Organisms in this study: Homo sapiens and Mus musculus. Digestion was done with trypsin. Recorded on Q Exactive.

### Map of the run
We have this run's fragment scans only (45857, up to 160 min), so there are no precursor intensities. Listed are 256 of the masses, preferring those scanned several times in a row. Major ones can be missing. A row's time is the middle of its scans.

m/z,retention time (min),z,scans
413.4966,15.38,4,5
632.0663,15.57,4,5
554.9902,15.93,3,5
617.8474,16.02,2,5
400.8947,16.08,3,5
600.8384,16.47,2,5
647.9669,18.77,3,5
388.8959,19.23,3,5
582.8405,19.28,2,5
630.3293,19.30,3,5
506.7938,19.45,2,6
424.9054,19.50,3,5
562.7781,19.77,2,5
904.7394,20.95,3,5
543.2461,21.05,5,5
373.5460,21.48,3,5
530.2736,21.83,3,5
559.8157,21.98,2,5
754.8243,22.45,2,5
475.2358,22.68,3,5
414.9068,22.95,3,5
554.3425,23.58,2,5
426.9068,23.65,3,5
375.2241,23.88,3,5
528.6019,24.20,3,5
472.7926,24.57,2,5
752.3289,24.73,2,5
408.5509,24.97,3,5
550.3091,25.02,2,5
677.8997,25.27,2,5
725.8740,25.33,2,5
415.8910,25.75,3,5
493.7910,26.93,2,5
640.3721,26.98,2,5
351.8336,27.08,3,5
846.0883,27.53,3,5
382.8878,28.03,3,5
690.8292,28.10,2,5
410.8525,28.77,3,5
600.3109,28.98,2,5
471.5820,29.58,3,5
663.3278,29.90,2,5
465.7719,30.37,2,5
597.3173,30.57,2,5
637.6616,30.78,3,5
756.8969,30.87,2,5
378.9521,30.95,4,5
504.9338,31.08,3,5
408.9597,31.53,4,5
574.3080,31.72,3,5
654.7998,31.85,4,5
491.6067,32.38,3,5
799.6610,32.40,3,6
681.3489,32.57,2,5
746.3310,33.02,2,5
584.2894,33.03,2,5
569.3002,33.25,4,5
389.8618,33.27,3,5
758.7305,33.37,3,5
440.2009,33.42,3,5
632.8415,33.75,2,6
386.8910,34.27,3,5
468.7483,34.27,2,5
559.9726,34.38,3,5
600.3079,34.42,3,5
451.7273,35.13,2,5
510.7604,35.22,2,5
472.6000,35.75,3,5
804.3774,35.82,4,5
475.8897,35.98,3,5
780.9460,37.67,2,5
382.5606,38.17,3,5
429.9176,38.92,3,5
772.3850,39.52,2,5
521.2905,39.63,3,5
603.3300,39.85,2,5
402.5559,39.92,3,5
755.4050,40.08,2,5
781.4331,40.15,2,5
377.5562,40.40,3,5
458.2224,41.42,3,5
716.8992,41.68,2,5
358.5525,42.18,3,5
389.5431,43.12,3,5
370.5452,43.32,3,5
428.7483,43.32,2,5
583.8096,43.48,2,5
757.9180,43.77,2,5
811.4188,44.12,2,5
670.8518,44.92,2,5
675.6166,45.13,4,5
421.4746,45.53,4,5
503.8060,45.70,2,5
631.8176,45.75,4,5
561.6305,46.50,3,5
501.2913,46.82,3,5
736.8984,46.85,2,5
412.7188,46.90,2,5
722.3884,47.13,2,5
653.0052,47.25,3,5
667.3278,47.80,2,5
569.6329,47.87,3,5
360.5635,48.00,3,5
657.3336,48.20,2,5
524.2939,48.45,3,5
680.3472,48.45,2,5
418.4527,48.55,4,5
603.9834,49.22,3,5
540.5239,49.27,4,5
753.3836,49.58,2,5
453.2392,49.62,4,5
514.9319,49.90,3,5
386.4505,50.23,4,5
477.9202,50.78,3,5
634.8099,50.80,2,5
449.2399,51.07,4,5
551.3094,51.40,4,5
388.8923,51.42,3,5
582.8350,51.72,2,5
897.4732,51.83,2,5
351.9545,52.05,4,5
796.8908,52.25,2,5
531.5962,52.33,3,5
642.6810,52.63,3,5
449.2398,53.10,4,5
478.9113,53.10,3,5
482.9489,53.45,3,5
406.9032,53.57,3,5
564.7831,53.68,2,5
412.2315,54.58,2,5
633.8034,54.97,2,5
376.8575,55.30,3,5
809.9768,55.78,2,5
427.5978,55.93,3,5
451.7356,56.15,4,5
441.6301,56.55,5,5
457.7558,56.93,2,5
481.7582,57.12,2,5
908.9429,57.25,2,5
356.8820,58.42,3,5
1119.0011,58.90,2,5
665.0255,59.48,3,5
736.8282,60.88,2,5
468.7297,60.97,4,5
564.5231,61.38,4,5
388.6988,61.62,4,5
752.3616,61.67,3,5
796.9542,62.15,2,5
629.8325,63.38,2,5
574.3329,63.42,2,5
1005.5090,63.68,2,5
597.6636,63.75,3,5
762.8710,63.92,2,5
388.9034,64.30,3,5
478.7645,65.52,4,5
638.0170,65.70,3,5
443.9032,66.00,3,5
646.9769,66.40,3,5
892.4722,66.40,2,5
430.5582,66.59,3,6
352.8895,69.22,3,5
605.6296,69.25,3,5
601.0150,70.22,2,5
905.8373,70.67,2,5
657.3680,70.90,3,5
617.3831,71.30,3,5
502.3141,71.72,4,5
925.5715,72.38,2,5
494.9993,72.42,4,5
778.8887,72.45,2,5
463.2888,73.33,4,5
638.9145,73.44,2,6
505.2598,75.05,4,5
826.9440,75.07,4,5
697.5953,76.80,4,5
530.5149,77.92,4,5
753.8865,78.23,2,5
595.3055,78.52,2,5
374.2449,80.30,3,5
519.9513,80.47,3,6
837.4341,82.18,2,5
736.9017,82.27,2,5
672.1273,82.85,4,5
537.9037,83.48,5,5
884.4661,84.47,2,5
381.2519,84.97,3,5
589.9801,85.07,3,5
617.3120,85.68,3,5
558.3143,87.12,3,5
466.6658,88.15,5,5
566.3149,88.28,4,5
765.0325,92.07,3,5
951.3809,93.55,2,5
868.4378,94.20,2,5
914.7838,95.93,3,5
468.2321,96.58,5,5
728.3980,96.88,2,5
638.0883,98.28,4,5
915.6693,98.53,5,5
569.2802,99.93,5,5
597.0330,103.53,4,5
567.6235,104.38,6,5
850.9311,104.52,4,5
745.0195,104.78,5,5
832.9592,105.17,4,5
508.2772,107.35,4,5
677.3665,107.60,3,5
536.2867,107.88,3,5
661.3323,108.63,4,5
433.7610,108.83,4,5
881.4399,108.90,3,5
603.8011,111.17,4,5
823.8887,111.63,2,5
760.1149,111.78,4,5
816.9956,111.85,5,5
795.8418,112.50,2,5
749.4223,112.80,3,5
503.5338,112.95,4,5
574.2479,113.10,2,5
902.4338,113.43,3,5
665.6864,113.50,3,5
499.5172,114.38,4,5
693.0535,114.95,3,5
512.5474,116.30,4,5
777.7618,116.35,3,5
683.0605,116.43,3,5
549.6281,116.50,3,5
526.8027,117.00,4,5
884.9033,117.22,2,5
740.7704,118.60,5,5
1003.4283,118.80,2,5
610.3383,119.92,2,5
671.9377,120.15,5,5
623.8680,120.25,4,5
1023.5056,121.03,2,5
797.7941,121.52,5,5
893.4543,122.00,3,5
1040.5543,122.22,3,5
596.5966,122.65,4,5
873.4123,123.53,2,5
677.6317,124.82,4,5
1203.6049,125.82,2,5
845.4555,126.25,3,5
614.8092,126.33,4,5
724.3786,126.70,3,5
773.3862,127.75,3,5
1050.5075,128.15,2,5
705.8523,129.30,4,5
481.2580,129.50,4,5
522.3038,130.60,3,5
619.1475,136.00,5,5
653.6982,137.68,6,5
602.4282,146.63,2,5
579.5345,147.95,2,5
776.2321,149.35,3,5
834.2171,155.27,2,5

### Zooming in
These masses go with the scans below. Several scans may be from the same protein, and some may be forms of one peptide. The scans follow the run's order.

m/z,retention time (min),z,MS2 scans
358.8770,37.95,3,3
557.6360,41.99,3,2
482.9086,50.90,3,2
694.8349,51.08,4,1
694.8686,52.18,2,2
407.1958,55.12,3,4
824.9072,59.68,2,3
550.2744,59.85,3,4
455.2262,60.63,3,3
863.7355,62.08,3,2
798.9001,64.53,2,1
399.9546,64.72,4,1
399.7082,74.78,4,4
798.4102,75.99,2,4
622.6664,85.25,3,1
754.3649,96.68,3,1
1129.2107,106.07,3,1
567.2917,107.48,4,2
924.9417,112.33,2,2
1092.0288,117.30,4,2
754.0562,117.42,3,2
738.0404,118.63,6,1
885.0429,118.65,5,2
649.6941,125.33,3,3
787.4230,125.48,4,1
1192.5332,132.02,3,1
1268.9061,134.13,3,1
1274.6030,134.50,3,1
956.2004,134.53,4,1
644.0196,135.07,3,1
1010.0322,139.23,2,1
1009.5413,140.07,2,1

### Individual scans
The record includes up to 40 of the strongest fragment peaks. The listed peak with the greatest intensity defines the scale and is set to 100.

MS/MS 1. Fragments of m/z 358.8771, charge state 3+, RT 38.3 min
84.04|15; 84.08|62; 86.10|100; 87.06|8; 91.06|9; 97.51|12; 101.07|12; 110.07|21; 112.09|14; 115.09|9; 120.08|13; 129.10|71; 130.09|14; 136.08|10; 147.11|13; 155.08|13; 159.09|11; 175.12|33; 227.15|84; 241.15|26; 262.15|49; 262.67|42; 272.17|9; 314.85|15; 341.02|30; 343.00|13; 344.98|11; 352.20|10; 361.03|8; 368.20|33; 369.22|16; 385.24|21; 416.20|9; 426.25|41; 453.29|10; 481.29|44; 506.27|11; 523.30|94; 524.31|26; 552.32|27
Interpreted peaks: y(1) at 175.12, y(2) at 272.17, y(3) at 369.22, y(4) at 426.25, y(5) at 523.30, y(5)^2+ at 262.15, b(3) at 368.20, b(4) at 481.29, b(4)^2+ at 241.15, b(5) at 552.32, y(3)-NH3 at 352.20, y(5)-NH3 at 506.27, a(4) at 453.29, internal PG at 155.08, immonium L/I at 86.10, immonium N at 87.06, immonium R-NH3 at 112.09
Proposed peptide: PRNLAPGPPR
ID confidence: 99%
Next best: none
Source protein: Twinkle mtDNA helicase (TWNK, Q96RR1)

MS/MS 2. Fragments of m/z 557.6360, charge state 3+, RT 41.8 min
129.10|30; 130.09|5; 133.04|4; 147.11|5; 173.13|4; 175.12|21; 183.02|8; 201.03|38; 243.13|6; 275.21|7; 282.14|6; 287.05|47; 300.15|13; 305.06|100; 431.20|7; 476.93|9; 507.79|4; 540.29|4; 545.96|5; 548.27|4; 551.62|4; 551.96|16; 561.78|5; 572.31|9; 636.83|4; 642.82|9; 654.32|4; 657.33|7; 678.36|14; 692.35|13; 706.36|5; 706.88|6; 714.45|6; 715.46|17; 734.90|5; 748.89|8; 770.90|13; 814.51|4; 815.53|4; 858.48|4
Interpreted peaks: y(1) at 175.12, y(7) at 858.48, y(8)^2+ at 507.79, y(9)^2+ at 572.31, y(10)^2+ at 636.83, y(11)^3+ at 476.93, b(2) at 243.13, b(5) at 657.33, b(10)^2+ at 642.82, b(11)^2+ at 692.35, b(12)^2+ at 748.89, y(12)-NH3^2+ at 770.90, p-NH3^3+ at 551.96
Proposed peptide: LEREERNQTQVLR
ID confidence: 99%
Next best: none
Source protein: FAS-associated factor 2 (FAF2, Q96CS3)

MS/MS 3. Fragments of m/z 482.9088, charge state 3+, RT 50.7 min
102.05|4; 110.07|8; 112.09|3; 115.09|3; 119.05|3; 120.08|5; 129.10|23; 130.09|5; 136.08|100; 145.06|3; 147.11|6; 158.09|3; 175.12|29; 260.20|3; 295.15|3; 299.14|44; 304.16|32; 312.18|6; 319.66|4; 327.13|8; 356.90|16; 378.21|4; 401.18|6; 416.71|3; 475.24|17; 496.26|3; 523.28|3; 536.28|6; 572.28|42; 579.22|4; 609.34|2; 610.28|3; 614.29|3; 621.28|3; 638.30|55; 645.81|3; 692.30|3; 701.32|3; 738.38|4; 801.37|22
Interpreted peaks: y(1) at 175.12, y(2) at 304.16, y(4) at 579.22, y(5) at 692.30, y(9)^2+ at 610.28, b(6)^2+ at 378.21, b(9)^2+ at 572.28, y(1)-NH3 at 158.09, y(3)-H2O at 401.18, b(4)-NH3 at 496.26, b(5)-NH3 at 609.34, b(6)-NH3 at 738.38, immonium E at 102.05, immonium R-NH3 at 112.09
Proposed peptide: ARERLELC[Carbamidomethyl]DER
ID confidence: 99%
Next best: none
Source protein: Cytochrome b-c1 complex subunit 6, mitochondrial (UQCRH, P07919)

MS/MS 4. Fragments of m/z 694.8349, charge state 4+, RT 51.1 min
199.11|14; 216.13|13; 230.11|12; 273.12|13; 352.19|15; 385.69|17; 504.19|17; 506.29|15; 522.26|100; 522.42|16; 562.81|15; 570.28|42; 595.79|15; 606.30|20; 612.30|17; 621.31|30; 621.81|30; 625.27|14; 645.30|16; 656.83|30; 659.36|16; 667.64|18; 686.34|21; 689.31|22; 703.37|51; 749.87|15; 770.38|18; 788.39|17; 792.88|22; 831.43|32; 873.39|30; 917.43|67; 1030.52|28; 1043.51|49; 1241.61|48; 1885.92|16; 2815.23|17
Interpreted peaks: y(6) at 703.37, y(6)^2+ at 352.19, y(7) at 831.43, y(9) at 1043.51, y(9)^2+ at 522.26, y(11) at 1241.61, y(11)^2+ at 621.31, y(12)^2+ at 656.83, y(15)^2+ at 792.88, b(8) at 788.39, b(9) at 917.43, b(10) at 1030.52, b(11)^2+ at 595.79, y(6)-NH3 at 686.34, y(11)-H2O^2+ at 612.30, b(6)-NH3 at 570.28, b(8)-H2O at 770.38, b(8)-H2O^2+ at 385.69, internal PT at 199.11, internal SK at 216.13, internal TQ at 230.11, internal SGQ at 273.12, y(11)^2+ isotope at 621.81
Proposed peptide: KGATTQNSEIC[Carbamidomethyl]SGQAPTPDQPDTSKR at M+2
ID confidence: 90%
Next best: none
Source protein: Twinkle mtDNA helicase (TWNK, Q96RR1)

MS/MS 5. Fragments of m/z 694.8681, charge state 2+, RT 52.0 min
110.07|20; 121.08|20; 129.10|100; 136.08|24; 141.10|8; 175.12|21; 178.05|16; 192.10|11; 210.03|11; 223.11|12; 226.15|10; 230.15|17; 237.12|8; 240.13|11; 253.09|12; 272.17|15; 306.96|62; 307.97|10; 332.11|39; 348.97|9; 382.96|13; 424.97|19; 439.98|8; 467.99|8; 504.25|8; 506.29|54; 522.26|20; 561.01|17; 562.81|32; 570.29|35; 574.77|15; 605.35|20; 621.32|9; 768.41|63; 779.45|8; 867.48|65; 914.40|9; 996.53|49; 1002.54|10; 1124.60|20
Interpreted peaks: y(1) at 175.12, y(2) at 272.17, y(4) at 506.29, y(5) at 605.35, y(6) at 768.41, y(7) at 867.48, y(8) at 996.53, y(9)^2+ at 562.81, b(4) at 522.26, b(5) at 621.32, b(4)-H2O at 504.25, a(2) at 237.12, internal TK at 230.15, immonium H at 110.07, immonium Y at 136.08
Proposed peptide: YTKEVYVPHPR
ID confidence: 99%
Next best: none
Source protein: Large ribosomal subunit protein bL27m (MRPL27, Q9P0M9)

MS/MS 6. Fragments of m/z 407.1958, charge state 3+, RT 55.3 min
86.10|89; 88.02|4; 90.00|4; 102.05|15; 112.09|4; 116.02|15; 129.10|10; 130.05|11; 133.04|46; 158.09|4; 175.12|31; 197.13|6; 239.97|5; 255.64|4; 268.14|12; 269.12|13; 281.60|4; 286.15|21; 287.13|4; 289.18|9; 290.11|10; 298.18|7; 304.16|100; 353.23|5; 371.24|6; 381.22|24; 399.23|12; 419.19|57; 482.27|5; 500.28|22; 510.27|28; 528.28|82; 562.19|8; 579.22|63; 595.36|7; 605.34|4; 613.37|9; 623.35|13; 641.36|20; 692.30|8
Relative to scan 3, the neutral mass is about 227.14 Da lighter. Recurring here: scan 3's y(1), y(2), y(4) and y(5).
Interpreted peaks: y(1) at 175.12, y(2) at 304.16, y(3) at 419.19, y(4) at 579.22, y(4)^2+ at 290.11, y(5) at 692.30, b(2) at 286.15, b(3) at 399.23, b(4) at 528.28, b(5) at 641.36, y(1)-NH3 at 158.09, y(4)-NH3 at 562.19, y(4)-NH3^2+ at 281.60, b(2)-H2O at 268.14, b(2)-NH3 at 269.12, b(3)-H2O at 381.22, b(4)-H2O at 510.27, b(4)-H2O^2+ at 255.64, b(5)-H2O at 623.35, a(1) at 102.05, a(3) at 371.24, a(4) at 500.28, a(5) at 613.37, immonium L/I at 86.10, immonium R-NH3 at 112.09, immonium C(cam) at 133.04
Proposed peptide: ERLELC[Carbamidomethyl]DER
ID confidence: 99%
Next best: none
Source protein: Cytochrome b-c1 complex subunit 6, mitochondrial (UQCRH, P07919)

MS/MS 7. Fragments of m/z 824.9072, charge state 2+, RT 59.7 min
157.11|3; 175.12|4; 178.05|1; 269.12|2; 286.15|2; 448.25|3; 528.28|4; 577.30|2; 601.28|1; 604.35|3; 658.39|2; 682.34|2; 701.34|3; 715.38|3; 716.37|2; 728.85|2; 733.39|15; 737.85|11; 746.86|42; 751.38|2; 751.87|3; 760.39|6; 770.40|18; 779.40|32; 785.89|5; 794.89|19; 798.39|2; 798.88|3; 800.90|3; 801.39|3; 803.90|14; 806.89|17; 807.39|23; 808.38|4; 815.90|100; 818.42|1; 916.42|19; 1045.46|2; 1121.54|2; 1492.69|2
Relative to scan 6, the neutral mass is about 429.23 Da heavier. Recurring here: scan 6's b(2), b(4) and y(1). Shifted by that mass: that scan's y(2) to 733.39 (y(6) here), y(5) to 1121.54 (y(9) here).
Interpreted peaks: y(1) at 175.12, y(4) at 448.25, y(5) at 604.35, y(6) at 733.39, y(9) at 1121.54, y(11)^2+ at 682.34, y(12)^2+ at 760.39, b(2) at 286.15, b(4) at 528.28, b(6) at 801.39, b(7) at 916.42, b(8) at 1045.46, b(9)^2+ at 601.28, b(12)^2+ at 737.85, y(1)-H2O at 157.11, y(6)-H2O at 715.38, y(6)-NH3 at 716.37, y(12)-H2O^2+ at 751.38, y(12)-NH3^2+ at 751.87, b(2)-NH3 at 269.12, b(12)-H2O^2+ at 728.85, p-H2O^2+ at 815.90
Proposed peptide: ERLELC[Carbamidomethyl]DERVSSR
ID confidence: 99%
Next best: none
Source protein: Cytochrome b-c1 complex subunit 6, mitochondrial (UQCRH, P07919)

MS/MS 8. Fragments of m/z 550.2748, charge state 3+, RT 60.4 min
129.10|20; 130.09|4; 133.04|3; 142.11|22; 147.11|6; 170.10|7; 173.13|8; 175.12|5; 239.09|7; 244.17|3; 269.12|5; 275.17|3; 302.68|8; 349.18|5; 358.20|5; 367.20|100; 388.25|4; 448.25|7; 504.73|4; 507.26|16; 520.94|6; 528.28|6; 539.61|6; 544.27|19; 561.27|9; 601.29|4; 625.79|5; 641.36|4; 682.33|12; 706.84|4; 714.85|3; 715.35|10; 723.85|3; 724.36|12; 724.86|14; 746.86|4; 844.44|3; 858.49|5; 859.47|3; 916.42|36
Same neutral mass as scan 7, at another charge. Recurring here: that scan's b(4), b(7), b(9)^2+, y(1), y(4) and y(11)^2+.
Interpreted peaks: y(1) at 175.12, y(3) at 349.18, y(4) at 448.25, y(5)^2+ at 302.68, y(6)^2+ at 367.20, y(8)^2+ at 504.73, y(9)^2+ at 561.27, y(10)^2+ at 625.79, y(11)^2+ at 682.33, y(12)^3+ at 507.26, b(4) at 528.28, b(5) at 641.36, b(7) at 916.42, b(9)^2+ at 601.29, y(6)-H2O^2+ at 358.20, b(2)-NH3 at 269.12, p-H2O^3+ at 544.27, immonium C(cam) at 133.04
Proposed peptide: ERLELC[Carbamidomethyl]DERVSSR
ID confidence: 99%
Next best: none
Source protein: Cytochrome b-c1 complex subunit 6, mitochondrial (UQCRH, P07919)

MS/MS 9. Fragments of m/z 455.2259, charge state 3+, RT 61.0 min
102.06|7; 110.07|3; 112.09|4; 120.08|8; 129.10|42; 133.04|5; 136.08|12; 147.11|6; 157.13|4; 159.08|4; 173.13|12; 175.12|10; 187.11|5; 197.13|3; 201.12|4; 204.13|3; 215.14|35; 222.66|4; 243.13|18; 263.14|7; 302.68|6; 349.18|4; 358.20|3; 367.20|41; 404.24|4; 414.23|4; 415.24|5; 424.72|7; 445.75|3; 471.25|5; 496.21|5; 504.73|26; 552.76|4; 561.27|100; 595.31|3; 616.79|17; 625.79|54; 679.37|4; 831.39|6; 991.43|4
Compared with scan 8, this peptide measures about 285.15 Da lighter. Recurring here: that scan's y(1), y(3), y(5)^2+, y(6)^2+, y(8)^2+, y(9)^2+ and y(10)^2+. Shifted by that mass: scan 8's b(4) to 243.13 (b(2) here).
Interpreted peaks: y(1) at 175.12, y(3) at 349.18, y(5)^2+ at 302.68, y(6)^2+ at 367.20, y(7)^2+ at 424.72, y(8)^2+ at 504.73, y(9)^2+ at 561.27, y(10)^2+ at 625.79, b(2) at 243.13, y(6)-H2O^2+ at 358.20, y(7)-NH3 at 831.39, y(8)-NH3 at 991.43, y(8)-NH3^2+ at 496.21, y(9)-NH3^2+ at 552.76, y(10)-H2O^2+ at 616.79, a(2) at 215.14, internal VS at 187.11, immonium E at 102.06, immonium R-NH3 at 112.09, immonium C(cam) at 133.04
Proposed peptide: LELC[Carbamidomethyl]DERVSSR
ID confidence: 99%
Next best: none
Source protein: Cytochrome b-c1 complex subunit 6, mitochondrial (UQCRH, P07919)

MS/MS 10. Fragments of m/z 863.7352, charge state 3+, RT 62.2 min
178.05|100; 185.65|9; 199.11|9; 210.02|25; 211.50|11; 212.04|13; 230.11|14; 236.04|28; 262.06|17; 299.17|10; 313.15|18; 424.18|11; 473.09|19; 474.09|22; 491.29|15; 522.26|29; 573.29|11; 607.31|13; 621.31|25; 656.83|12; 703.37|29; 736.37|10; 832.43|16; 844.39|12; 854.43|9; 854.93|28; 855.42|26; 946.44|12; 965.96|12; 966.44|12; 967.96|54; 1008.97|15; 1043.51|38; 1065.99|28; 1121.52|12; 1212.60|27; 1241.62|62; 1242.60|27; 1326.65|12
Interpreted peaks: y(4) at 491.29, y(6) at 703.37, y(9) at 1043.51, y(9)^2+ at 522.26, y(11) at 1241.62, y(11)^2+ at 621.31, y(12)^2+ at 656.83, y(16)^2+ at 844.39, y(19)^2+ at 1008.97, y(20)^2+ at 1065.99, b(3) at 230.11, b(4)-H2O at 313.15
Proposed peptide: GATTQNSEICSGQAPTPDQPDTSKR
ID confidence: 90%
Next best: none
Source protein: Twinkle mtDNA helicase (TWNK, Q96RR1)

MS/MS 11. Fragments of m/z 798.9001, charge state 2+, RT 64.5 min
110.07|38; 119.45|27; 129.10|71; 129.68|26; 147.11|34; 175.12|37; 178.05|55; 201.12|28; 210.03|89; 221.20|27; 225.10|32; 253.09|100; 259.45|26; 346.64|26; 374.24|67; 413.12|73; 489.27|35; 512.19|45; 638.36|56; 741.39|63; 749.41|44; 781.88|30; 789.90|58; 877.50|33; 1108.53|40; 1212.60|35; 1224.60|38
Interpreted peaks: y(1) at 147.11, y(3) at 374.24, y(4) at 489.27, y(6) at 749.41, y(12)^2+ at 741.39, b(2) at 253.09, b(3) at 413.12, b(4) at 512.19, b(9) at 1108.53, y(1)-H2O at 129.10, a(2) at 225.10, immonium H at 110.07
Proposed peptide: DHC[Carbamidomethyl]VAHKLFN[Deamidated]NLK
ID confidence: 98%
Next best: none
Source protein: Cytochrome b-c1 complex subunit 6, mitochondrial (UQCRH, P07919) (or a close relative)

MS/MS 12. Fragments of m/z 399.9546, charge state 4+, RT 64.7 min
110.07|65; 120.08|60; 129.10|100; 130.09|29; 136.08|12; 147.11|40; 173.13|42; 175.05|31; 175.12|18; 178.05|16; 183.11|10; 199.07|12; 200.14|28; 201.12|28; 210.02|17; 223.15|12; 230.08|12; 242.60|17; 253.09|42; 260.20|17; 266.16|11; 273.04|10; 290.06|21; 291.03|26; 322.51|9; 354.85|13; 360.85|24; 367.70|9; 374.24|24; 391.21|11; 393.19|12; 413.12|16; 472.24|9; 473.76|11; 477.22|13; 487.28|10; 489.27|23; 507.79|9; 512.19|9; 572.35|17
The same neutral mass as scan 11, at another charge and at about the same time. Shared peaks include scan 11's b(2), b(3), b(4), y(1), y(3) and y(4).
Interpreted peaks: y(1) at 147.11, y(2) at 260.20, y(3) at 374.24, y(4) at 489.27, y(8)^2+ at 507.79, b(2) at 253.09, b(3) at 413.12, b(4) at 512.19, y(1)-H2O at 129.10, y(1)-NH3 at 130.09, y(4)-NH3 at 472.24, immonium H at 110.07, immonium F at 120.08
Proposed peptide: DHC[Carbamidomethyl]VAHKLFN[Deamidated]NLK
ID confidence: 85%
Next best: DHC[Carbamidomethyl]VAHKLFNN[Deamidated]LK 15%
Source protein: Cytochrome b-c1 complex subunit 6, mitochondrial (UQCRH, P07919) (or a close relative)

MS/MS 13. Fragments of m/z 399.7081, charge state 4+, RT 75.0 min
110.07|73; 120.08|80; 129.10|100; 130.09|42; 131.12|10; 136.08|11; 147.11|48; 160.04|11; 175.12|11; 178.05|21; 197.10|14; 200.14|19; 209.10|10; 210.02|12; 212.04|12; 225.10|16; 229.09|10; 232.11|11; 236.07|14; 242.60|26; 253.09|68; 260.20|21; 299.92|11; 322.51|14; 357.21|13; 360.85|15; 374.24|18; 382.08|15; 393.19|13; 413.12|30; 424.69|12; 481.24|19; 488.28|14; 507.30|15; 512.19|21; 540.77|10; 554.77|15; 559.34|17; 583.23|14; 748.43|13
Against scan 11, the neutral mass is about 0.98 Da lighter. Shared peaks include that scan's b(2), b(3), b(4), y(1) and y(3). Moved by the same mass: that scan's y(4) to 488.28, y(6) to 748.43.
Interpreted peaks: y(1) at 147.11, y(2) at 260.20, y(3) at 374.24, y(4) at 488.28, y(6) at 748.43, y(8)^2+ at 507.30, b(2) at 253.09, b(3) at 413.12, b(4) at 512.19, b(5) at 583.23, b(7)^2+ at 424.69, b(8)^2+ at 481.24, b(9)^2+ at 554.77, y(1)-H2O at 129.10, y(1)-NH3 at 130.09, y(3)-NH3 at 357.21, a(2) at 225.10, internal AH at 209.10, internal NN at 229.09, immonium H at 110.07, immonium F at 120.08
Proposed peptide: DHC[Carbamidomethyl]VAHKLFNNLK
ID confidence: 99%
Next best: none
Source protein: Cytochrome b-c1 complex subunit 6, mitochondrial (UQCRH, P07919) (or a close relative)

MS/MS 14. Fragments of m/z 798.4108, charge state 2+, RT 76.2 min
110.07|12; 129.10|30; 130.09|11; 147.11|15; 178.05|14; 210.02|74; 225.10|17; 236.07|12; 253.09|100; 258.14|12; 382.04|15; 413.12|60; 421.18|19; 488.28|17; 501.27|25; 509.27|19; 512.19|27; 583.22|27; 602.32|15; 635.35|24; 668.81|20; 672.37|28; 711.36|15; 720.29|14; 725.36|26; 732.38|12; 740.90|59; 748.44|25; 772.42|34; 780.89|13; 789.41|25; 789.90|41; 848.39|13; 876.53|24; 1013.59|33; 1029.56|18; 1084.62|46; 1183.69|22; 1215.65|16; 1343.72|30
Same neutral mass as scan 13, in a different charge state. Shared peaks include scan 13's b(2), b(3), b(4), b(5), y(1), y(4) and y(6).
Interpreted peaks: y(1) at 147.11, y(4) at 488.28, y(5) at 635.35, y(6) at 748.44, y(7) at 876.53, y(8) at 1013.59, y(9) at 1084.62, y(10) at 1183.69, y(11) at 1343.72, y(11)^2+ at 672.37, y(12)^2+ at 740.90, b(2) at 253.09, b(3) at 413.12, b(4) at 512.19, b(5) at 583.22, b(6) at 720.29, b(7) at 848.39, b(11)^2+ at 668.81, b(12)^2+ at 725.36, y(1)-H2O at 129.10, y(1)-NH3 at 130.09, y(12)-NH3^2+ at 732.38, a(2) at 225.10, p-H2O^2+ at 789.41, p-NH3^2+ at 789.90, immonium H at 110.07
Proposed peptide: DHC[Carbamidomethyl]VAHKLFNNLK
ID confidence: 99%
Next best: none
Source protein: Cytochrome b-c1 complex subunit 6, mitochondrial (UQCRH, P07919) (or a close relative)

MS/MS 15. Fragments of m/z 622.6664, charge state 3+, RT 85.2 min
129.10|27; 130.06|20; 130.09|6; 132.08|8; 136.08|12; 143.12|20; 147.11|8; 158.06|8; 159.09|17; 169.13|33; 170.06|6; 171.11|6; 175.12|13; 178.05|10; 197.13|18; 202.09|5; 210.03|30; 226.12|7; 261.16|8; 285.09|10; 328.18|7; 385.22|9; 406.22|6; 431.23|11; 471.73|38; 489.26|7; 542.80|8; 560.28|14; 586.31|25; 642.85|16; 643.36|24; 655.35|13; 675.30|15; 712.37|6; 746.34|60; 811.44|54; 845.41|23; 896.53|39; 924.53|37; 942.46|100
Interpreted peaks: y(1) at 175.12, y(4) at 431.23, y(5) at 560.28, y(6) at 675.30, y(7) at 746.34, y(8) at 845.41, y(9) at 942.46, y(9)^2+ at 471.73, b(5) at 655.35, b(5)^2+ at 328.18, b(7) at 811.44, b(7)^2+ at 406.22, b(8) at 924.53, a(8) at 896.53, internal GI-CO at 143.12, internal PV-CO at 169.13, internal GI at 171.11, internal PV at 197.13
Proposed peptide: QRELQVGIPVADEAGQR
ID confidence: 99%
Next best: none
Source protein: Sideroflexin-3 (SFXN3, Q9BWM7)

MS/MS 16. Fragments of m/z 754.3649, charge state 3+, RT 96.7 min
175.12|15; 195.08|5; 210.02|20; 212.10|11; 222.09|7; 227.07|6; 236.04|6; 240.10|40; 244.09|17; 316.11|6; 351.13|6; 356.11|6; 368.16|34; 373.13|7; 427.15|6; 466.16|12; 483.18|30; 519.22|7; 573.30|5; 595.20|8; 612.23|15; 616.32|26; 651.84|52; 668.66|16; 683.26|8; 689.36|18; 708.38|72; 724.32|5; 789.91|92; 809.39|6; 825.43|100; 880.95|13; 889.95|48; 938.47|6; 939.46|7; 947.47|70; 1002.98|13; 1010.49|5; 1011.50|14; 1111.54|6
Interpreted peaks: y(1) at 175.12, y(5) at 689.36, y(10)^2+ at 616.32, y(11)^2+ at 651.84, y(12)^2+ at 708.38, y(13)^2+ at 789.91, y(14)^2+ at 825.43, y(15)^2+ at 889.95, y(16)^2+ at 947.47, y(17)^2+ at 1011.50, b(2) at 240.10, b(3) at 368.16, b(4) at 483.18, b(5) at 612.23, b(6) at 683.26, y(15)-H2O^2+ at 880.95, y(16)-H2O^2+ at 938.47, y(17)-NH3^2+ at 1002.98, b(2)-H2O at 222.09, b(3)-NH3 at 351.13, b(4)-NH3 at 466.16, b(5)-NH3 at 595.20, a(2) at 212.10, internal QD at 244.09, internal DEA at 316.11, internal QDE at 373.13
Proposed peptide: [Gln->pyro-Glu]-QQQDEAYLASLRADQEKER
ID confidence: 99%
Next best: none
Source protein: FAS-associated factor 2 (FAF2, Q96CS3)

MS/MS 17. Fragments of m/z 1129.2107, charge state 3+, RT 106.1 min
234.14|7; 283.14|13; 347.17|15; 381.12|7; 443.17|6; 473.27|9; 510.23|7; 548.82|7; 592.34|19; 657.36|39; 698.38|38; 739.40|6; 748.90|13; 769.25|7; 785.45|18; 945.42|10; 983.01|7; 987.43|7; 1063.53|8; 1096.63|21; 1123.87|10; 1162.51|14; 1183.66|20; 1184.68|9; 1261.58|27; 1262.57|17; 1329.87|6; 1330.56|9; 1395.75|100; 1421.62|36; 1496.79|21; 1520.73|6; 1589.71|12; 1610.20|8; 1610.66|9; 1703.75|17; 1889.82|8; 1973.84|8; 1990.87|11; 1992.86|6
Interpreted peaks: y(2) at 234.14, y(5) at 473.27, y(7) at 657.36, y(8) at 785.45, y(11) at 1096.63, y(11)^2+ at 548.82, y(12) at 1183.66, y(12)^2+ at 592.34, y(14) at 1395.75, y(14)^2+ at 698.38, y(15) at 1496.79, y(15)^2+ at 748.90, y(19)^2+ at 983.01, b(3) at 347.17, b(4) at 510.23, b(10) at 1162.51, b(11) at 1261.58, b(12) at 1421.62, b(14) at 1589.71, b(15) at 1703.75, b(16) at 1889.82, b(16)^2+ at 945.42, b(17) at 1990.87, b(17)-NH3 at 1973.84, b(17)-NH3^2+ at 987.43, internal PAN at 283.14, internal C[Carbamidomethyl]PAN at 443.17
Proposed peptide: AFQYVETHGEVC[Carbamidomethyl]PANWTPDSPTIKPSPAASK
ID confidence: 99%
Next best: none
Source protein: Thioredoxin-dependent peroxide reductase, mitochondrial (PRDX3, P30048)

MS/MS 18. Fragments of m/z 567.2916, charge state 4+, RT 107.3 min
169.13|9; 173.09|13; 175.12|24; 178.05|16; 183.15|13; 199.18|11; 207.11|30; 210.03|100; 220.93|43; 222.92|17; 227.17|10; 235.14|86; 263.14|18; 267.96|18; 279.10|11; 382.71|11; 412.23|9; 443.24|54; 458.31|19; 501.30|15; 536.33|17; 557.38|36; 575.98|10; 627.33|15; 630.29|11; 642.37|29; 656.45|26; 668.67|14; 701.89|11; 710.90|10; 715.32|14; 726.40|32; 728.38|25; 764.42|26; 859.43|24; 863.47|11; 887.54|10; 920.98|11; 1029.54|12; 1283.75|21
Interpreted peaks: y(1) at 175.12, y(4) at 458.31, y(5) at 557.38, y(6) at 656.45, y(10)^2+ at 536.33, y(12) at 1283.75, y(12)^2+ at 642.37, y(13)^2+ at 710.90, y(16)^2+ at 863.47, y(16)^3+ at 575.98, y(17)^2+ at 920.98, y(18)^3+ at 668.67, b(2) at 263.14, y(13)-H2O^2+ at 701.89, a(2) at 235.14
Proposed peptide: YVYDSAFHPDTGEKVVLIGR
ID confidence: 99%
Next best: none
Source protein: Sideroflexin-3 (SFXN3, Q9BWM7)

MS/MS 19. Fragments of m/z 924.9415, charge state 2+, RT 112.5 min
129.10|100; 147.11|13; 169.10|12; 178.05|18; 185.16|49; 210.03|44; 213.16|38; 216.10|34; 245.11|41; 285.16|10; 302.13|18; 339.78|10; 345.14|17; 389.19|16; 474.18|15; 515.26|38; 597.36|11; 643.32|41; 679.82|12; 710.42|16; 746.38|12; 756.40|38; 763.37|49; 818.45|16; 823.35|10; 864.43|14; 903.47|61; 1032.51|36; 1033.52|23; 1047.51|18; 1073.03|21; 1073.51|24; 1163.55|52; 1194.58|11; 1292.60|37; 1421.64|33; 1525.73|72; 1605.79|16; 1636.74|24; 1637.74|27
Interpreted peaks: y(2) at 245.11, y(3) at 302.13, y(5) at 515.26, y(6) at 643.32, y(7) at 756.40, y(8) at 903.47, y(9) at 1032.51, y(10) at 1163.55, y(11) at 1292.60, y(12) at 1421.64, y(14) at 1636.74, b(2) at 213.16, a(2) at 185.16, internal SQ at 216.10, internal SQE at 345.14, internal SQEE at 474.18, y(14) isotope at 1637.74
Proposed peptide: LVSQEEMEFIQRGGPE
ID confidence: 99%
Next best: none
Source protein: Alpha-ketoglutarate dehydrogenase component 4 (KGD4, P82909)

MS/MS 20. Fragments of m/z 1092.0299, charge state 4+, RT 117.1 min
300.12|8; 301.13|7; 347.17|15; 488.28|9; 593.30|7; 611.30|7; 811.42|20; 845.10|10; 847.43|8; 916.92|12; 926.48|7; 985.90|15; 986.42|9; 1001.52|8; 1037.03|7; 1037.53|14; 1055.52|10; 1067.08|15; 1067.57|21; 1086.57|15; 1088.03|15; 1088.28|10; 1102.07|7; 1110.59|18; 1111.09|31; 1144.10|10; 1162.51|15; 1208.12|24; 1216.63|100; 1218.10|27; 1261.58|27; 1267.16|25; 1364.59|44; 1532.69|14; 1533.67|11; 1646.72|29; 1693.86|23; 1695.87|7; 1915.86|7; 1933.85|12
Compared with scan 17, the neutral mass is about 979.48 Da heavier. Shared peaks include that scan's b(3), b(10) and b(11).
Interpreted peaks: y(4) at 488.28, y(7) at 926.48, y(8) at 1055.52, y(15) at 1693.86, y(15)^2+ at 847.43, y(19)^2+ at 1067.08, y(20)^2+ at 1110.59, y(22)^2+ at 1216.63, y(22)^3+ at 811.42, y(23)^2+ at 1267.16, y(23)^3+ at 845.10, b(3) at 347.17, b(10) at 1162.51, b(11) at 1261.58, b(12) at 1364.59, b(14) at 1532.69, b(15) at 1646.72, b(16)^2+ at 916.92, b(17) at 1933.85, y(20)-NH3^2+ at 1102.07, y(22)-NH3^2+ at 1208.12, b(17)-H2O at 1915.86, internal PDS at 300.12, internal NW at 301.13, internal PDSPTI at 611.30, y(20)^2+ isotope at 1111.09
Proposed peptide: AFQYVETHGEVCPANWTPDSPTIKPSPAASKEYFQKVNQ
ID confidence: 90%
Next best: none
Source protein: Thioredoxin-dependent peroxide reductase, mitochondrial (PRDX3, P30048)

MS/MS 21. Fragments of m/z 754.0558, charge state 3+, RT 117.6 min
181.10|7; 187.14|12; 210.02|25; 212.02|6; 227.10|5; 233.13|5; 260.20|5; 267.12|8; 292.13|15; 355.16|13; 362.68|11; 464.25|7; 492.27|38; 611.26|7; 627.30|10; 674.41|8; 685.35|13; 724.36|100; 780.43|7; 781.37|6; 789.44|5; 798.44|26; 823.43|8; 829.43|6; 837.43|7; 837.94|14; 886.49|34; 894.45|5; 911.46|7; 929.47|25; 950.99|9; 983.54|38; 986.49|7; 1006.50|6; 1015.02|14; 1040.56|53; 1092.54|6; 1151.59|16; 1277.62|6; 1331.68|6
Interpreted peaks: y(2) at 260.20, y(3)^2+ at 187.14, y(6) at 674.41, y(7) at 789.44, y(8) at 886.49, y(9) at 983.54, y(9)^2+ at 492.27, y(10) at 1040.56, y(12) at 1331.68, y(17)^2+ at 950.99, b(7) at 685.35, b(8) at 798.44, b(9) at 929.47, b(10) at 1092.54, b(12) at 1277.62, y(11)-NH3 at 1151.59, b(8)-H2O at 780.43, b(9)-H2O at 911.46, internal YQ at 292.13, internal PPDTAE at 611.26
Proposed peptide: GSKSPDLLMYQGPPDTAEIIK
ID confidence: 99%
Next best: none
Source protein: Alpha-ketoglutarate dehydrogenase component 4 (KGD4, P82909)

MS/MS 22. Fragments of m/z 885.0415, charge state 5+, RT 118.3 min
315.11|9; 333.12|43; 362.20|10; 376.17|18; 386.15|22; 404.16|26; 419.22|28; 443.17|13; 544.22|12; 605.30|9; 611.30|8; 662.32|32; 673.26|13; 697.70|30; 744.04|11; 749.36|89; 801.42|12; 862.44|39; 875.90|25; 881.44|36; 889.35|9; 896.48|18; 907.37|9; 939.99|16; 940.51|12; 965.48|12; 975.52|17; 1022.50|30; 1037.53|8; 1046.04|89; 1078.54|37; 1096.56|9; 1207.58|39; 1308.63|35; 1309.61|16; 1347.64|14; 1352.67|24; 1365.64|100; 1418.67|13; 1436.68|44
Interpreted peaks: y(12) at 1352.67, y(16)^2+ at 896.48, y(17)^2+ at 939.99, y(19)^2+ at 1046.04, y(19)^3+ at 697.70, y(20)^2+ at 1096.56, y(38)^3+ at 1436.68, b(14)^2+ at 801.42, b(15)^2+ at 881.44, b(17)^2+ at 965.48, b(18)^2+ at 1022.50, b(19)^3+ at 744.04, y(19)-NH3^2+ at 1037.53, internal C[Carbamidomethyl]PAN at 443.17, internal PDSPTI at 611.30
Proposed peptide: LVKAFQYVETHGEVC[Carbamidomethyl]PANWTPDSPTIKPSPAASKEYFQK
ID confidence: 90%
Next best: none
Source protein: Thioredoxin-dependent peroxide reductase, mitochondrial (PRDX3, P30048)

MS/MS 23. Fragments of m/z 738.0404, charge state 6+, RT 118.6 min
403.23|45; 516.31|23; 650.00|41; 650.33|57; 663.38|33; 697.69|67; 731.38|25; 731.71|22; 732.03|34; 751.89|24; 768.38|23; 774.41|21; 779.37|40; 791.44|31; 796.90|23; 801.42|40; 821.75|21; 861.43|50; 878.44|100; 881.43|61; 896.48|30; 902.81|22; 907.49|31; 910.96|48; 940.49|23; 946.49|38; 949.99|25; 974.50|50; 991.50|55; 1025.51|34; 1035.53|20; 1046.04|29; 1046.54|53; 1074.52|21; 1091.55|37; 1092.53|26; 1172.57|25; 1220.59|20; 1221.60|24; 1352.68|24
Interpreted peaks: y(12) at 1352.68, y(16)^2+ at 896.48, y(19)^2+ at 1046.04, y(19)^3+ at 697.69, y(20)^3+ at 731.38, b(13)^2+ at 751.89, b(14)^2+ at 801.42, b(15)^2+ at 881.43, b(11)-NH3^2+ at 650.33, y(19)^2+ isotope at 1046.54
Proposed peptide: LVKAFQYVETHGEVC[Carbamidomethyl]PANWTPDSPTIKPSPAASKEYFQK at M+2
ID confidence: 60%
Next best: none
Source protein: Thioredoxin-dependent peroxide reductase, mitochondrial (PRDX3, P30048), if the peptide is right

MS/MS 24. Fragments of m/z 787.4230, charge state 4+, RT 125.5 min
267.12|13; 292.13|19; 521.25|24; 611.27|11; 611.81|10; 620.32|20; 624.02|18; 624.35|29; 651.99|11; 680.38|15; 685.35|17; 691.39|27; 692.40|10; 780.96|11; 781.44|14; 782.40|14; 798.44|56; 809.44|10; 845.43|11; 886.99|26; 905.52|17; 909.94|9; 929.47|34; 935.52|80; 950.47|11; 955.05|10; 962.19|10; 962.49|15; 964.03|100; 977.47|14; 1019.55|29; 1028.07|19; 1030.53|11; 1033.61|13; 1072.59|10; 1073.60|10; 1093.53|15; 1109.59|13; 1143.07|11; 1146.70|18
Compared with scan 21, the neutral mass is about 886.52 Da heavier. Recurring here: scan 21's b(7), b(8) and b(9). Moved by the same mass, divided by the ion's charge: scan 21's y(2) to 1146.70 (y(9) here), y(9)^2+ to 935.52 (y(16)^2+ here).
Interpreted peaks: y(5) at 691.39, y(7) at 905.52, y(8) at 1033.61, y(9) at 1146.70, y(13)^2+ at 780.96, y(15)^2+ at 886.99, y(16)^2+ at 935.52, y(16)^3+ at 624.02, y(17)^2+ at 964.03, y(18)^2+ at 1028.07, y(19)^2+ at 1109.59, b(7) at 685.35, b(8) at 798.44, b(9) at 929.47, y(18)-NH3^2+ at 1019.55, internal YQ at 292.13, y(16)^3+ isotope at 624.35
Proposed peptide: GSKSPDLLMYQGPPDTAEIIKTLPQKYR
ID confidence: 90%
Next best: none
Source protein: Alpha-ketoglutarate dehydrogenase component 4 (KGD4, P82909)

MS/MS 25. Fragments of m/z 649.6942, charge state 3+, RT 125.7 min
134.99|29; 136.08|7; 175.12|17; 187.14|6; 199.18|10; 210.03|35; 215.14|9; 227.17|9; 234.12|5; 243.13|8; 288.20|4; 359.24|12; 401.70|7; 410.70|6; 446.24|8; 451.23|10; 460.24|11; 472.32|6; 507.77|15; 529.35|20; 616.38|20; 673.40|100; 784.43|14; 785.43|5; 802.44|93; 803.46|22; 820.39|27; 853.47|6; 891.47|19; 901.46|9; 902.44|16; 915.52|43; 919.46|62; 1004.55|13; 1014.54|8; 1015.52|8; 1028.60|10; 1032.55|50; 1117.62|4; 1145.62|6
Interpreted peaks: y(1) at 175.12, y(2) at 288.20, y(3) at 359.24, y(4) at 472.32, y(5) at 529.35, y(6) at 616.38, y(7) at 673.40, y(8) at 802.44, y(9) at 915.52, y(10) at 1028.60, y(16)^2+ at 853.47, b(7) at 820.39, b(7)^2+ at 410.70, b(8) at 919.46, b(8)^2+ at 460.24, b(9) at 1032.55, b(10) at 1145.62, y(8)-H2O at 784.43, b(7)-H2O^2+ at 401.70, b(8)-H2O at 901.46, b(8)-NH3 at 902.44, b(8)-H2O^2+ at 451.23, b(9)-H2O at 1014.54, b(9)-NH3 at 1015.52, b(9)-H2O^2+ at 507.77, a(8) at 891.47, a(9) at 1004.55, internal LL-CO at 199.18, internal LE-CO at 215.14, internal LL at 227.17, internal LE at 243.13, immonium Y at 136.08
Proposed peptide: QISRDYGVLLEGSGLALR
ID confidence: 99%
Next best: none
Source protein: Thioredoxin-dependent peroxide reductase, mitochondrial (PRDX3, P30048)

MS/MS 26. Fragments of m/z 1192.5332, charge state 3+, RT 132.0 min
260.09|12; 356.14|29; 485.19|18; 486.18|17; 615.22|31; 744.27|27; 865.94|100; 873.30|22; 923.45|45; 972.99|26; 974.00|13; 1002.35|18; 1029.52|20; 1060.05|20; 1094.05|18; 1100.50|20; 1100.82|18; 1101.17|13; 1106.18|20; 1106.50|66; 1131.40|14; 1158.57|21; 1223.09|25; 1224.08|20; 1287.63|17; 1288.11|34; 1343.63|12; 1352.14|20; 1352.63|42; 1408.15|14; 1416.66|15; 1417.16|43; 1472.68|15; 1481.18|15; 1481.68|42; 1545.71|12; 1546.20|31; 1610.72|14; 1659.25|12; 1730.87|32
Interpreted peaks: y(14) at 1730.87, y(14)^2+ at 865.94, y(15)^2+ at 923.45, y(16)^2+ at 972.99, y(17)^2+ at 1029.52, y(18)^2+ at 1094.05, y(19)^2+ at 1158.57, y(20)^2+ at 1223.09, y(22)^2+ at 1352.14, y(23)^2+ at 1416.66, y(24)^2+ at 1481.18, b(3) at 260.09, b(5) at 486.18, b(6) at 615.22, b(7) at 744.27, b(8) at 873.30, b(9) at 1002.35, b(10) at 1131.40, y(22)-NH3^2+ at 1343.63, y(23)-NH3^2+ at 1408.15, internal PEE at 356.14, internal PEEE at 485.19, y(22)^2+ isotope at 1352.63, y(23)^2+ isotope at 1417.16, y(24)^2+ isotope at 1481.68
Proposed peptide: SGDPEEEEEEEEELVDPLTTVREQC[Carbamidomethyl]EQLEK
ID confidence: 90%
Next best: none
Source protein: Cytochrome b-c1 complex subunit 6, mitochondrial (UQCRH, P07919) (or a close relative)

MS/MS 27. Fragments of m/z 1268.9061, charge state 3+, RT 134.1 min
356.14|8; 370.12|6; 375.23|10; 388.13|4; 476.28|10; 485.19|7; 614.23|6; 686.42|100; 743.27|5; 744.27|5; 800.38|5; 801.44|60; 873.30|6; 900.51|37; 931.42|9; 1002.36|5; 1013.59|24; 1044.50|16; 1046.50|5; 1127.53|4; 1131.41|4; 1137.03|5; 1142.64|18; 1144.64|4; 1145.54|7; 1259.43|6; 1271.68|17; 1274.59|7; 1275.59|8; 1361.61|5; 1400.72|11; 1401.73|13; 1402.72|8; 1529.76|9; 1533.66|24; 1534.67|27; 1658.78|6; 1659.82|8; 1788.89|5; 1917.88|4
Interpreted peaks: y(3) at 375.23, y(4) at 476.28, y(6) at 686.42, y(7) at 801.44, y(8) at 900.51, y(9) at 1013.59, y(10) at 1142.64, y(11) at 1271.68, y(12) at 1400.72, y(13) at 1529.76, b(7) at 800.38, b(8) at 931.42, b(9) at 1044.50, b(10) at 1145.54, b(11) at 1274.59, b(14) at 1533.66, b(10)-H2O at 1127.53, internal PEE at 356.14, internal EEE-H2O at 370.12, internal EEE at 388.13, internal PEEE at 485.19, internal PEEEE at 614.23, internal PEEEEE at 743.27, b(11) isotope at 1275.59, y(12) isotope at 1401.73, b(14) isotope at 1534.67
Proposed peptide: GLEDEQKMLTESGDPEEEEEEEEELVDPLTTVR
ID confidence: 99%
Next best: none
Source protein: Cytochrome b-c1 complex subunit 6, mitochondrial (UQCRH, P07919) (or a close relative)

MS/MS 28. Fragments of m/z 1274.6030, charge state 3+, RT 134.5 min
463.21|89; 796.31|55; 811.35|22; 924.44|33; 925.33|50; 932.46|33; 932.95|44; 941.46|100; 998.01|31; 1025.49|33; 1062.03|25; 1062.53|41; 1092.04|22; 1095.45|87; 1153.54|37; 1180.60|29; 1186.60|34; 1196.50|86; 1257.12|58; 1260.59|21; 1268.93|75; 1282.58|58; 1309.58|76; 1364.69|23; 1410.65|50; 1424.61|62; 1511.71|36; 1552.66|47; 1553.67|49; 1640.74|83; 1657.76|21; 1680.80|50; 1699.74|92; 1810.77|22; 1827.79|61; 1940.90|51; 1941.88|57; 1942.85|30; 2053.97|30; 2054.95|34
Interpreted peaks: y(3) at 463.21, y(6) at 796.31, y(9) at 1095.45, y(10) at 1196.50, y(11) at 1309.58, y(12) at 1424.61, y(13) at 1552.66, y(14) at 1699.74, y(15) at 1827.79, y(16) at 1940.90, y(17) at 2053.97, b(7) at 811.35, b(8) at 924.44, b(9) at 1025.49, b(10) at 1153.54, b(11) at 1282.58, b(12) at 1410.65, b(13) at 1511.71, b(14) at 1640.74, b(16)^2+ at 941.46, b(17)^2+ at 998.01, b(18)^2+ at 1062.03, b(21)^2+ at 1257.12, y(15)-NH3 at 1810.77, b(16)-H2O^2+ at 932.46, b(16)-NH3^2+ at 932.95, p-NH3^3+ at 1268.93, b(18)^2+ isotope at 1062.53, y(13) isotope at 1553.67
Proposed peptide: [Acetyl]-AAPEERDLTQEQTEKLLQFQDLTGIESMDQC[Carbamidomethyl]R
ID confidence: 99%
Next best: none
Source protein: FAS-associated factor 2 (FAF2, Q96CS3)

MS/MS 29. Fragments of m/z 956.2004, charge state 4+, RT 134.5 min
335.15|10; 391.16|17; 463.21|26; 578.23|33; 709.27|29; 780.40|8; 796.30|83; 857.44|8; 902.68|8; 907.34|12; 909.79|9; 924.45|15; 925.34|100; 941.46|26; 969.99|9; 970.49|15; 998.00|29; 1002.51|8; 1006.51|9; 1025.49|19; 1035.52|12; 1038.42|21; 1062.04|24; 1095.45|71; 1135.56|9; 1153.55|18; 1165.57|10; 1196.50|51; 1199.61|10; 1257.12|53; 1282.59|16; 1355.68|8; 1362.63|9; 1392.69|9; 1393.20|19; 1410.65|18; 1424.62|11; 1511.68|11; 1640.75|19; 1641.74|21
Same neutral mass as scan 28, in a different charge state and at about the same time. Recurring here: scan 28's b(17)^2+, b(18)^2+, b(21)^2+, y(3), y(6), y(9), y(10) and y(12).
Interpreted peaks: y(2) at 335.15, y(3) at 463.21, y(4) at 578.23, y(5) at 709.27, y(6) at 796.30, y(7) at 925.34, y(8) at 1038.42, y(9) at 1095.45, y(10) at 1196.50, y(12) at 1424.62, b(8) at 924.45, b(9) at 1025.49, b(10) at 1153.55, b(11) at 1282.59, b(12) at 1410.65, b(13) at 1511.68, b(14) at 1640.75, b(16)^2+ at 941.46, b(17)^2+ at 998.00, b(18)^2+ at 1062.04, b(19)^2+ at 1135.56, b(20)^2+ at 1199.61, b(21)^2+ at 1257.12, b(23)^3+ at 909.79, b(24)^2+ at 1392.69, y(7)-H2O at 907.34, internal FQD at 391.16, b(24)^2+ isotope at 1393.20, b(14) isotope at 1641.74
Proposed peptide: [Acetyl]-AAPEERDLTQEQTEKLLQFQDLTGIESMDQC[Carbamidomethyl]R
ID confidence: 99%
Next best: none
Source protein: FAS-associated factor 2 (FAF2, Q96CS3)

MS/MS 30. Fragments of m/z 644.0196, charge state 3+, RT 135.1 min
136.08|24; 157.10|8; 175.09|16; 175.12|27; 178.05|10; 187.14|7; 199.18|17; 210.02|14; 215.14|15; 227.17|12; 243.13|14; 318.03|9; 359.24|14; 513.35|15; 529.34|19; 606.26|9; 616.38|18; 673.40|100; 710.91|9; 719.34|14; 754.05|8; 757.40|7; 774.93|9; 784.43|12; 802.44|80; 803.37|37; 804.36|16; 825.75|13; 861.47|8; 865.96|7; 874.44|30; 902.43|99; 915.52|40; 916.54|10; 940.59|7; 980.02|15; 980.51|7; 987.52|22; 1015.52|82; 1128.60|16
Compared with scan 25, the neutral mass is about 17.02 Da lighter. Recurring here: that scan's y(1), y(3), y(5), y(7), y(8) and y(9). Shifted by that mass: scan 25's b(7) to 803.37, b(8) to 902.43, b(9) to 1015.52, b(10) to 1128.60.
Interpreted peaks: y(1) at 175.12, y(3) at 359.24, y(5) at 529.34, y(7) at 673.40, y(8) at 802.44, y(9) at 915.52, b(7) at 803.37, b(8) at 902.43, b(9) at 1015.52, b(10) at 1128.60, y(8)-H2O at 784.43, a(8) at 874.44, a(9) at 987.52, internal GV at 157.10, internal LL-CO at 199.18, internal LE-CO at 215.14, internal LL at 227.17, internal LE at 243.13, immonium Y at 136.08
Proposed peptide: [Gln->pyro-Glu]-QISRDYGVLLEGSGLALR
ID confidence: 99%
Next best: none
Source protein: Thioredoxin-dependent peroxide reductase, mitochondrial (PRDX3, P30048)

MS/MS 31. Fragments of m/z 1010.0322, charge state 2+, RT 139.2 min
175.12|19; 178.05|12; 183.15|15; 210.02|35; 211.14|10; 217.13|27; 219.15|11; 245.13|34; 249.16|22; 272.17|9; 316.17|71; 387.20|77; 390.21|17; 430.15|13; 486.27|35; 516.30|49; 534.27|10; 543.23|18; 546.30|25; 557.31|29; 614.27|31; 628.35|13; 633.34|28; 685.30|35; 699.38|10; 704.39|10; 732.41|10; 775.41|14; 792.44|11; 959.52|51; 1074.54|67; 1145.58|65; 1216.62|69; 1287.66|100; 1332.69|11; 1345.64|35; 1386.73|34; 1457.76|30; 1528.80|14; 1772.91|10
Interpreted peaks: y(1) at 175.12, y(2) at 272.17, b(2) at 245.13, b(3) at 316.17, b(4) at 387.20, a(2) at 217.13
Proposed peptide: MLAAR[Deamidated]PPHWGPHRAPAPR
ID confidence: 40%
Next best: none
Source protein: Isoform 3 of Dual specificity tyrosine-phosphorylation-regulated kinase 1B (Dyrk1b, Q9Z188-3, Mus musculus), if the peptide is right

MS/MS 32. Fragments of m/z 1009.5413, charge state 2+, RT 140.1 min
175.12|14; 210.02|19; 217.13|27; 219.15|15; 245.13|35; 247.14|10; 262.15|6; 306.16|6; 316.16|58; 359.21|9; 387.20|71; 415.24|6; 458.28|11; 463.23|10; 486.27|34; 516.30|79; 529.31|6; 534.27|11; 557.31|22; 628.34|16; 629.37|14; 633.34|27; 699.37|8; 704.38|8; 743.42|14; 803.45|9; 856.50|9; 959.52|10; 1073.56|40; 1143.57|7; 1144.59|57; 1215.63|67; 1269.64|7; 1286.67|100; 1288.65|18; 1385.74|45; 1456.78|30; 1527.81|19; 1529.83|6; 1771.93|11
Interpreted peaks: y(1) at 175.12, y(10) at 1144.59, b(2) at 245.13, b(3) at 316.16, b(4) at 387.20, a(2) at 217.13, a(4) at 359.21
Proposed peptide: MLAARPPHWGPHRAPAPR
ID confidence: 90%
Next best: none
Source protein: Isoform 3 of Dual specificity tyrosine-phosphorylation-regulated kinase 1B (Dyrk1b, Q9Z188-3, Mus musculus)

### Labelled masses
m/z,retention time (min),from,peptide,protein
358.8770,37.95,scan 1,PRNLAPGPPR,TWNK
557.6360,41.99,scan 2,LEREERNQTQVLR,FAF2
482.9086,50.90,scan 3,ARERLELC[Carbamidomethyl]DER,UQCRH
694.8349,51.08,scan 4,KGATTQNSEIC[Carbamidomethyl]SGQAPTPDQPDTSKR at M+2,TWNK
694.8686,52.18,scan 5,YTKEVYVPHPR,MRPL27
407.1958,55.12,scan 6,ERLELC[Carbamidomethyl]DER,UQCRH
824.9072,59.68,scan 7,ERLELC[Carbamidomethyl]DERVSSR,UQCRH
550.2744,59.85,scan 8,ERLELC[Carbamidomethyl]DERVSSR,UQCRH
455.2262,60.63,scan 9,LELC[Carbamidomethyl]DERVSSR,UQCRH
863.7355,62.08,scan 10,GATTQNSEICSGQAPTPDQPDTSKR,TWNK
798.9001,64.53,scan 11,DHC[Carbamidomethyl]VAHKLFN[Deamidated]NLK,UQCRH (or a close relative)
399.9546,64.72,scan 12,DHC[Carbamidomethyl]VAHKLFN[Deamidated]NLK (site uncertain),UQCRH (or a close relative)
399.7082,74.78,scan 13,DHC[Carbamidomethyl]VAHKLFNNLK,UQCRH (or a close relative)
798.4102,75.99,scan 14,DHC[Carbamidomethyl]VAHKLFNNLK,UQCRH (or a close relative)
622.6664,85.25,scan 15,QRELQVGIPVADEAGQR,SFXN3
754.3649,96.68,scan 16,[Gln->pyro-Glu]-QQQDEAYLASLRADQEKER,FAF2
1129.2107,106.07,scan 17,AFQYVETHGEVC[Carbamidomethyl]PANWTPDSPTIKPSPAASK,PRDX3
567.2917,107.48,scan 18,YVYDSAFHPDTGEKVVLIGR,SFXN3
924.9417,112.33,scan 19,LVSQEEMEFIQRGGPE,KGD4
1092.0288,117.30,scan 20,AFQYVETHGEVCPANWTPDSPTIKPSPAASKEYFQKVNQ,PRDX3
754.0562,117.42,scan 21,GSKSPDLLMYQGPPDTAEIIK,KGD4
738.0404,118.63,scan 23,LVKAFQYVETHGEVC[Carbamidomethyl]PANWTPDSPTIKPSPAASKEYFQK at M+2 (uncertain),"PRDX3, if the peptide is right"
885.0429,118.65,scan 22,LVKAFQYVETHGEVC[Carbamidomethyl]PANWTPDSPTIKPSPAASKEYFQK,PRDX3
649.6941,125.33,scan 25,QISRDYGVLLEGSGLALR,PRDX3
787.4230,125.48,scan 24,GSKSPDLLMYQGPPDTAEIIKTLPQKYR,KGD4
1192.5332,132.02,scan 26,SGDPEEEEEEEEELVDPLTTVREQC[Carbamidomethyl]EQLEK,UQCRH (or a close relative)
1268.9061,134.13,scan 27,GLEDEQKMLTESGDPEEEEEEEEELVDPLTTVR,UQCRH (or a close relative)
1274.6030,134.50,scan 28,[Acetyl]-AAPEERDLTQEQTEKLLQFQDLTGIESMDQC[Carbamidomethyl]R,FAF2
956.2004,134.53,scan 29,[Acetyl]-AAPEERDLTQEQTEKLLQFQDLTGIESMDQC[Carbamidomethyl]R,FAF2
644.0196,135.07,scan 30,[Gln->pyro-Glu]-QISRDYGVLLEGSGLALR,PRDX3
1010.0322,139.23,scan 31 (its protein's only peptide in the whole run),MLAAR[Deamidated]PPHWGPHRAPAPR (only a guess),"Dyrk1b, if the peptide is right (rests on one peptide)"
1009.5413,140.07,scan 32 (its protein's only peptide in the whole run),MLAARPPHWGPHRAPAPR,Dyrk1b (rests on one peptide)

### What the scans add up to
- Scans 1, 4 and 10: 3 peptides of Twinkle mtDNA helicase (TWNK, Q96RR1). These scans cover residues 28-37 and 657-682 of its 684 residues.
- Scans 2, 16, 28 and 29: 3 peptides of FAS-associated factor 2 (FAF2, Q96CS3). These scans cover residues 2-33 and 278-309 of its 445 residues.
- Scans 3, 6, 7, 8, 9, 11, 12, 13, 14, 26 and 27: 7 peptides of Cytochrome b-c1 complex subunit 6, mitochondrial (UQCRH, P07919). These scans cover residues 2-42, 46-60 and 79-91 of its 91 residues. 3 of the peptides could also come from a close relative.
- Scans 15 and 18: 2 peptides of Sideroflexin-3 (SFXN3, Q9BWM7). These scans cover residues 72-91 and 197-213 of its 321 residues.
- Scans 17, 20, 22, 25 and 30: 4 peptides of Thioredoxin-dependent peroxide reductase, mitochondrial (PRDX3, P30048). These scans cover residues 167-184 and 215-256 of its 256 residues. Scan 23 may belong here too.
- Scans 19, 21 and 24: 3 peptides of Alpha-ketoglutarate dehydrogenase component 4 (KGD4, P82909). These scans cover residues 58-85 and 88-103 of its 103 residues.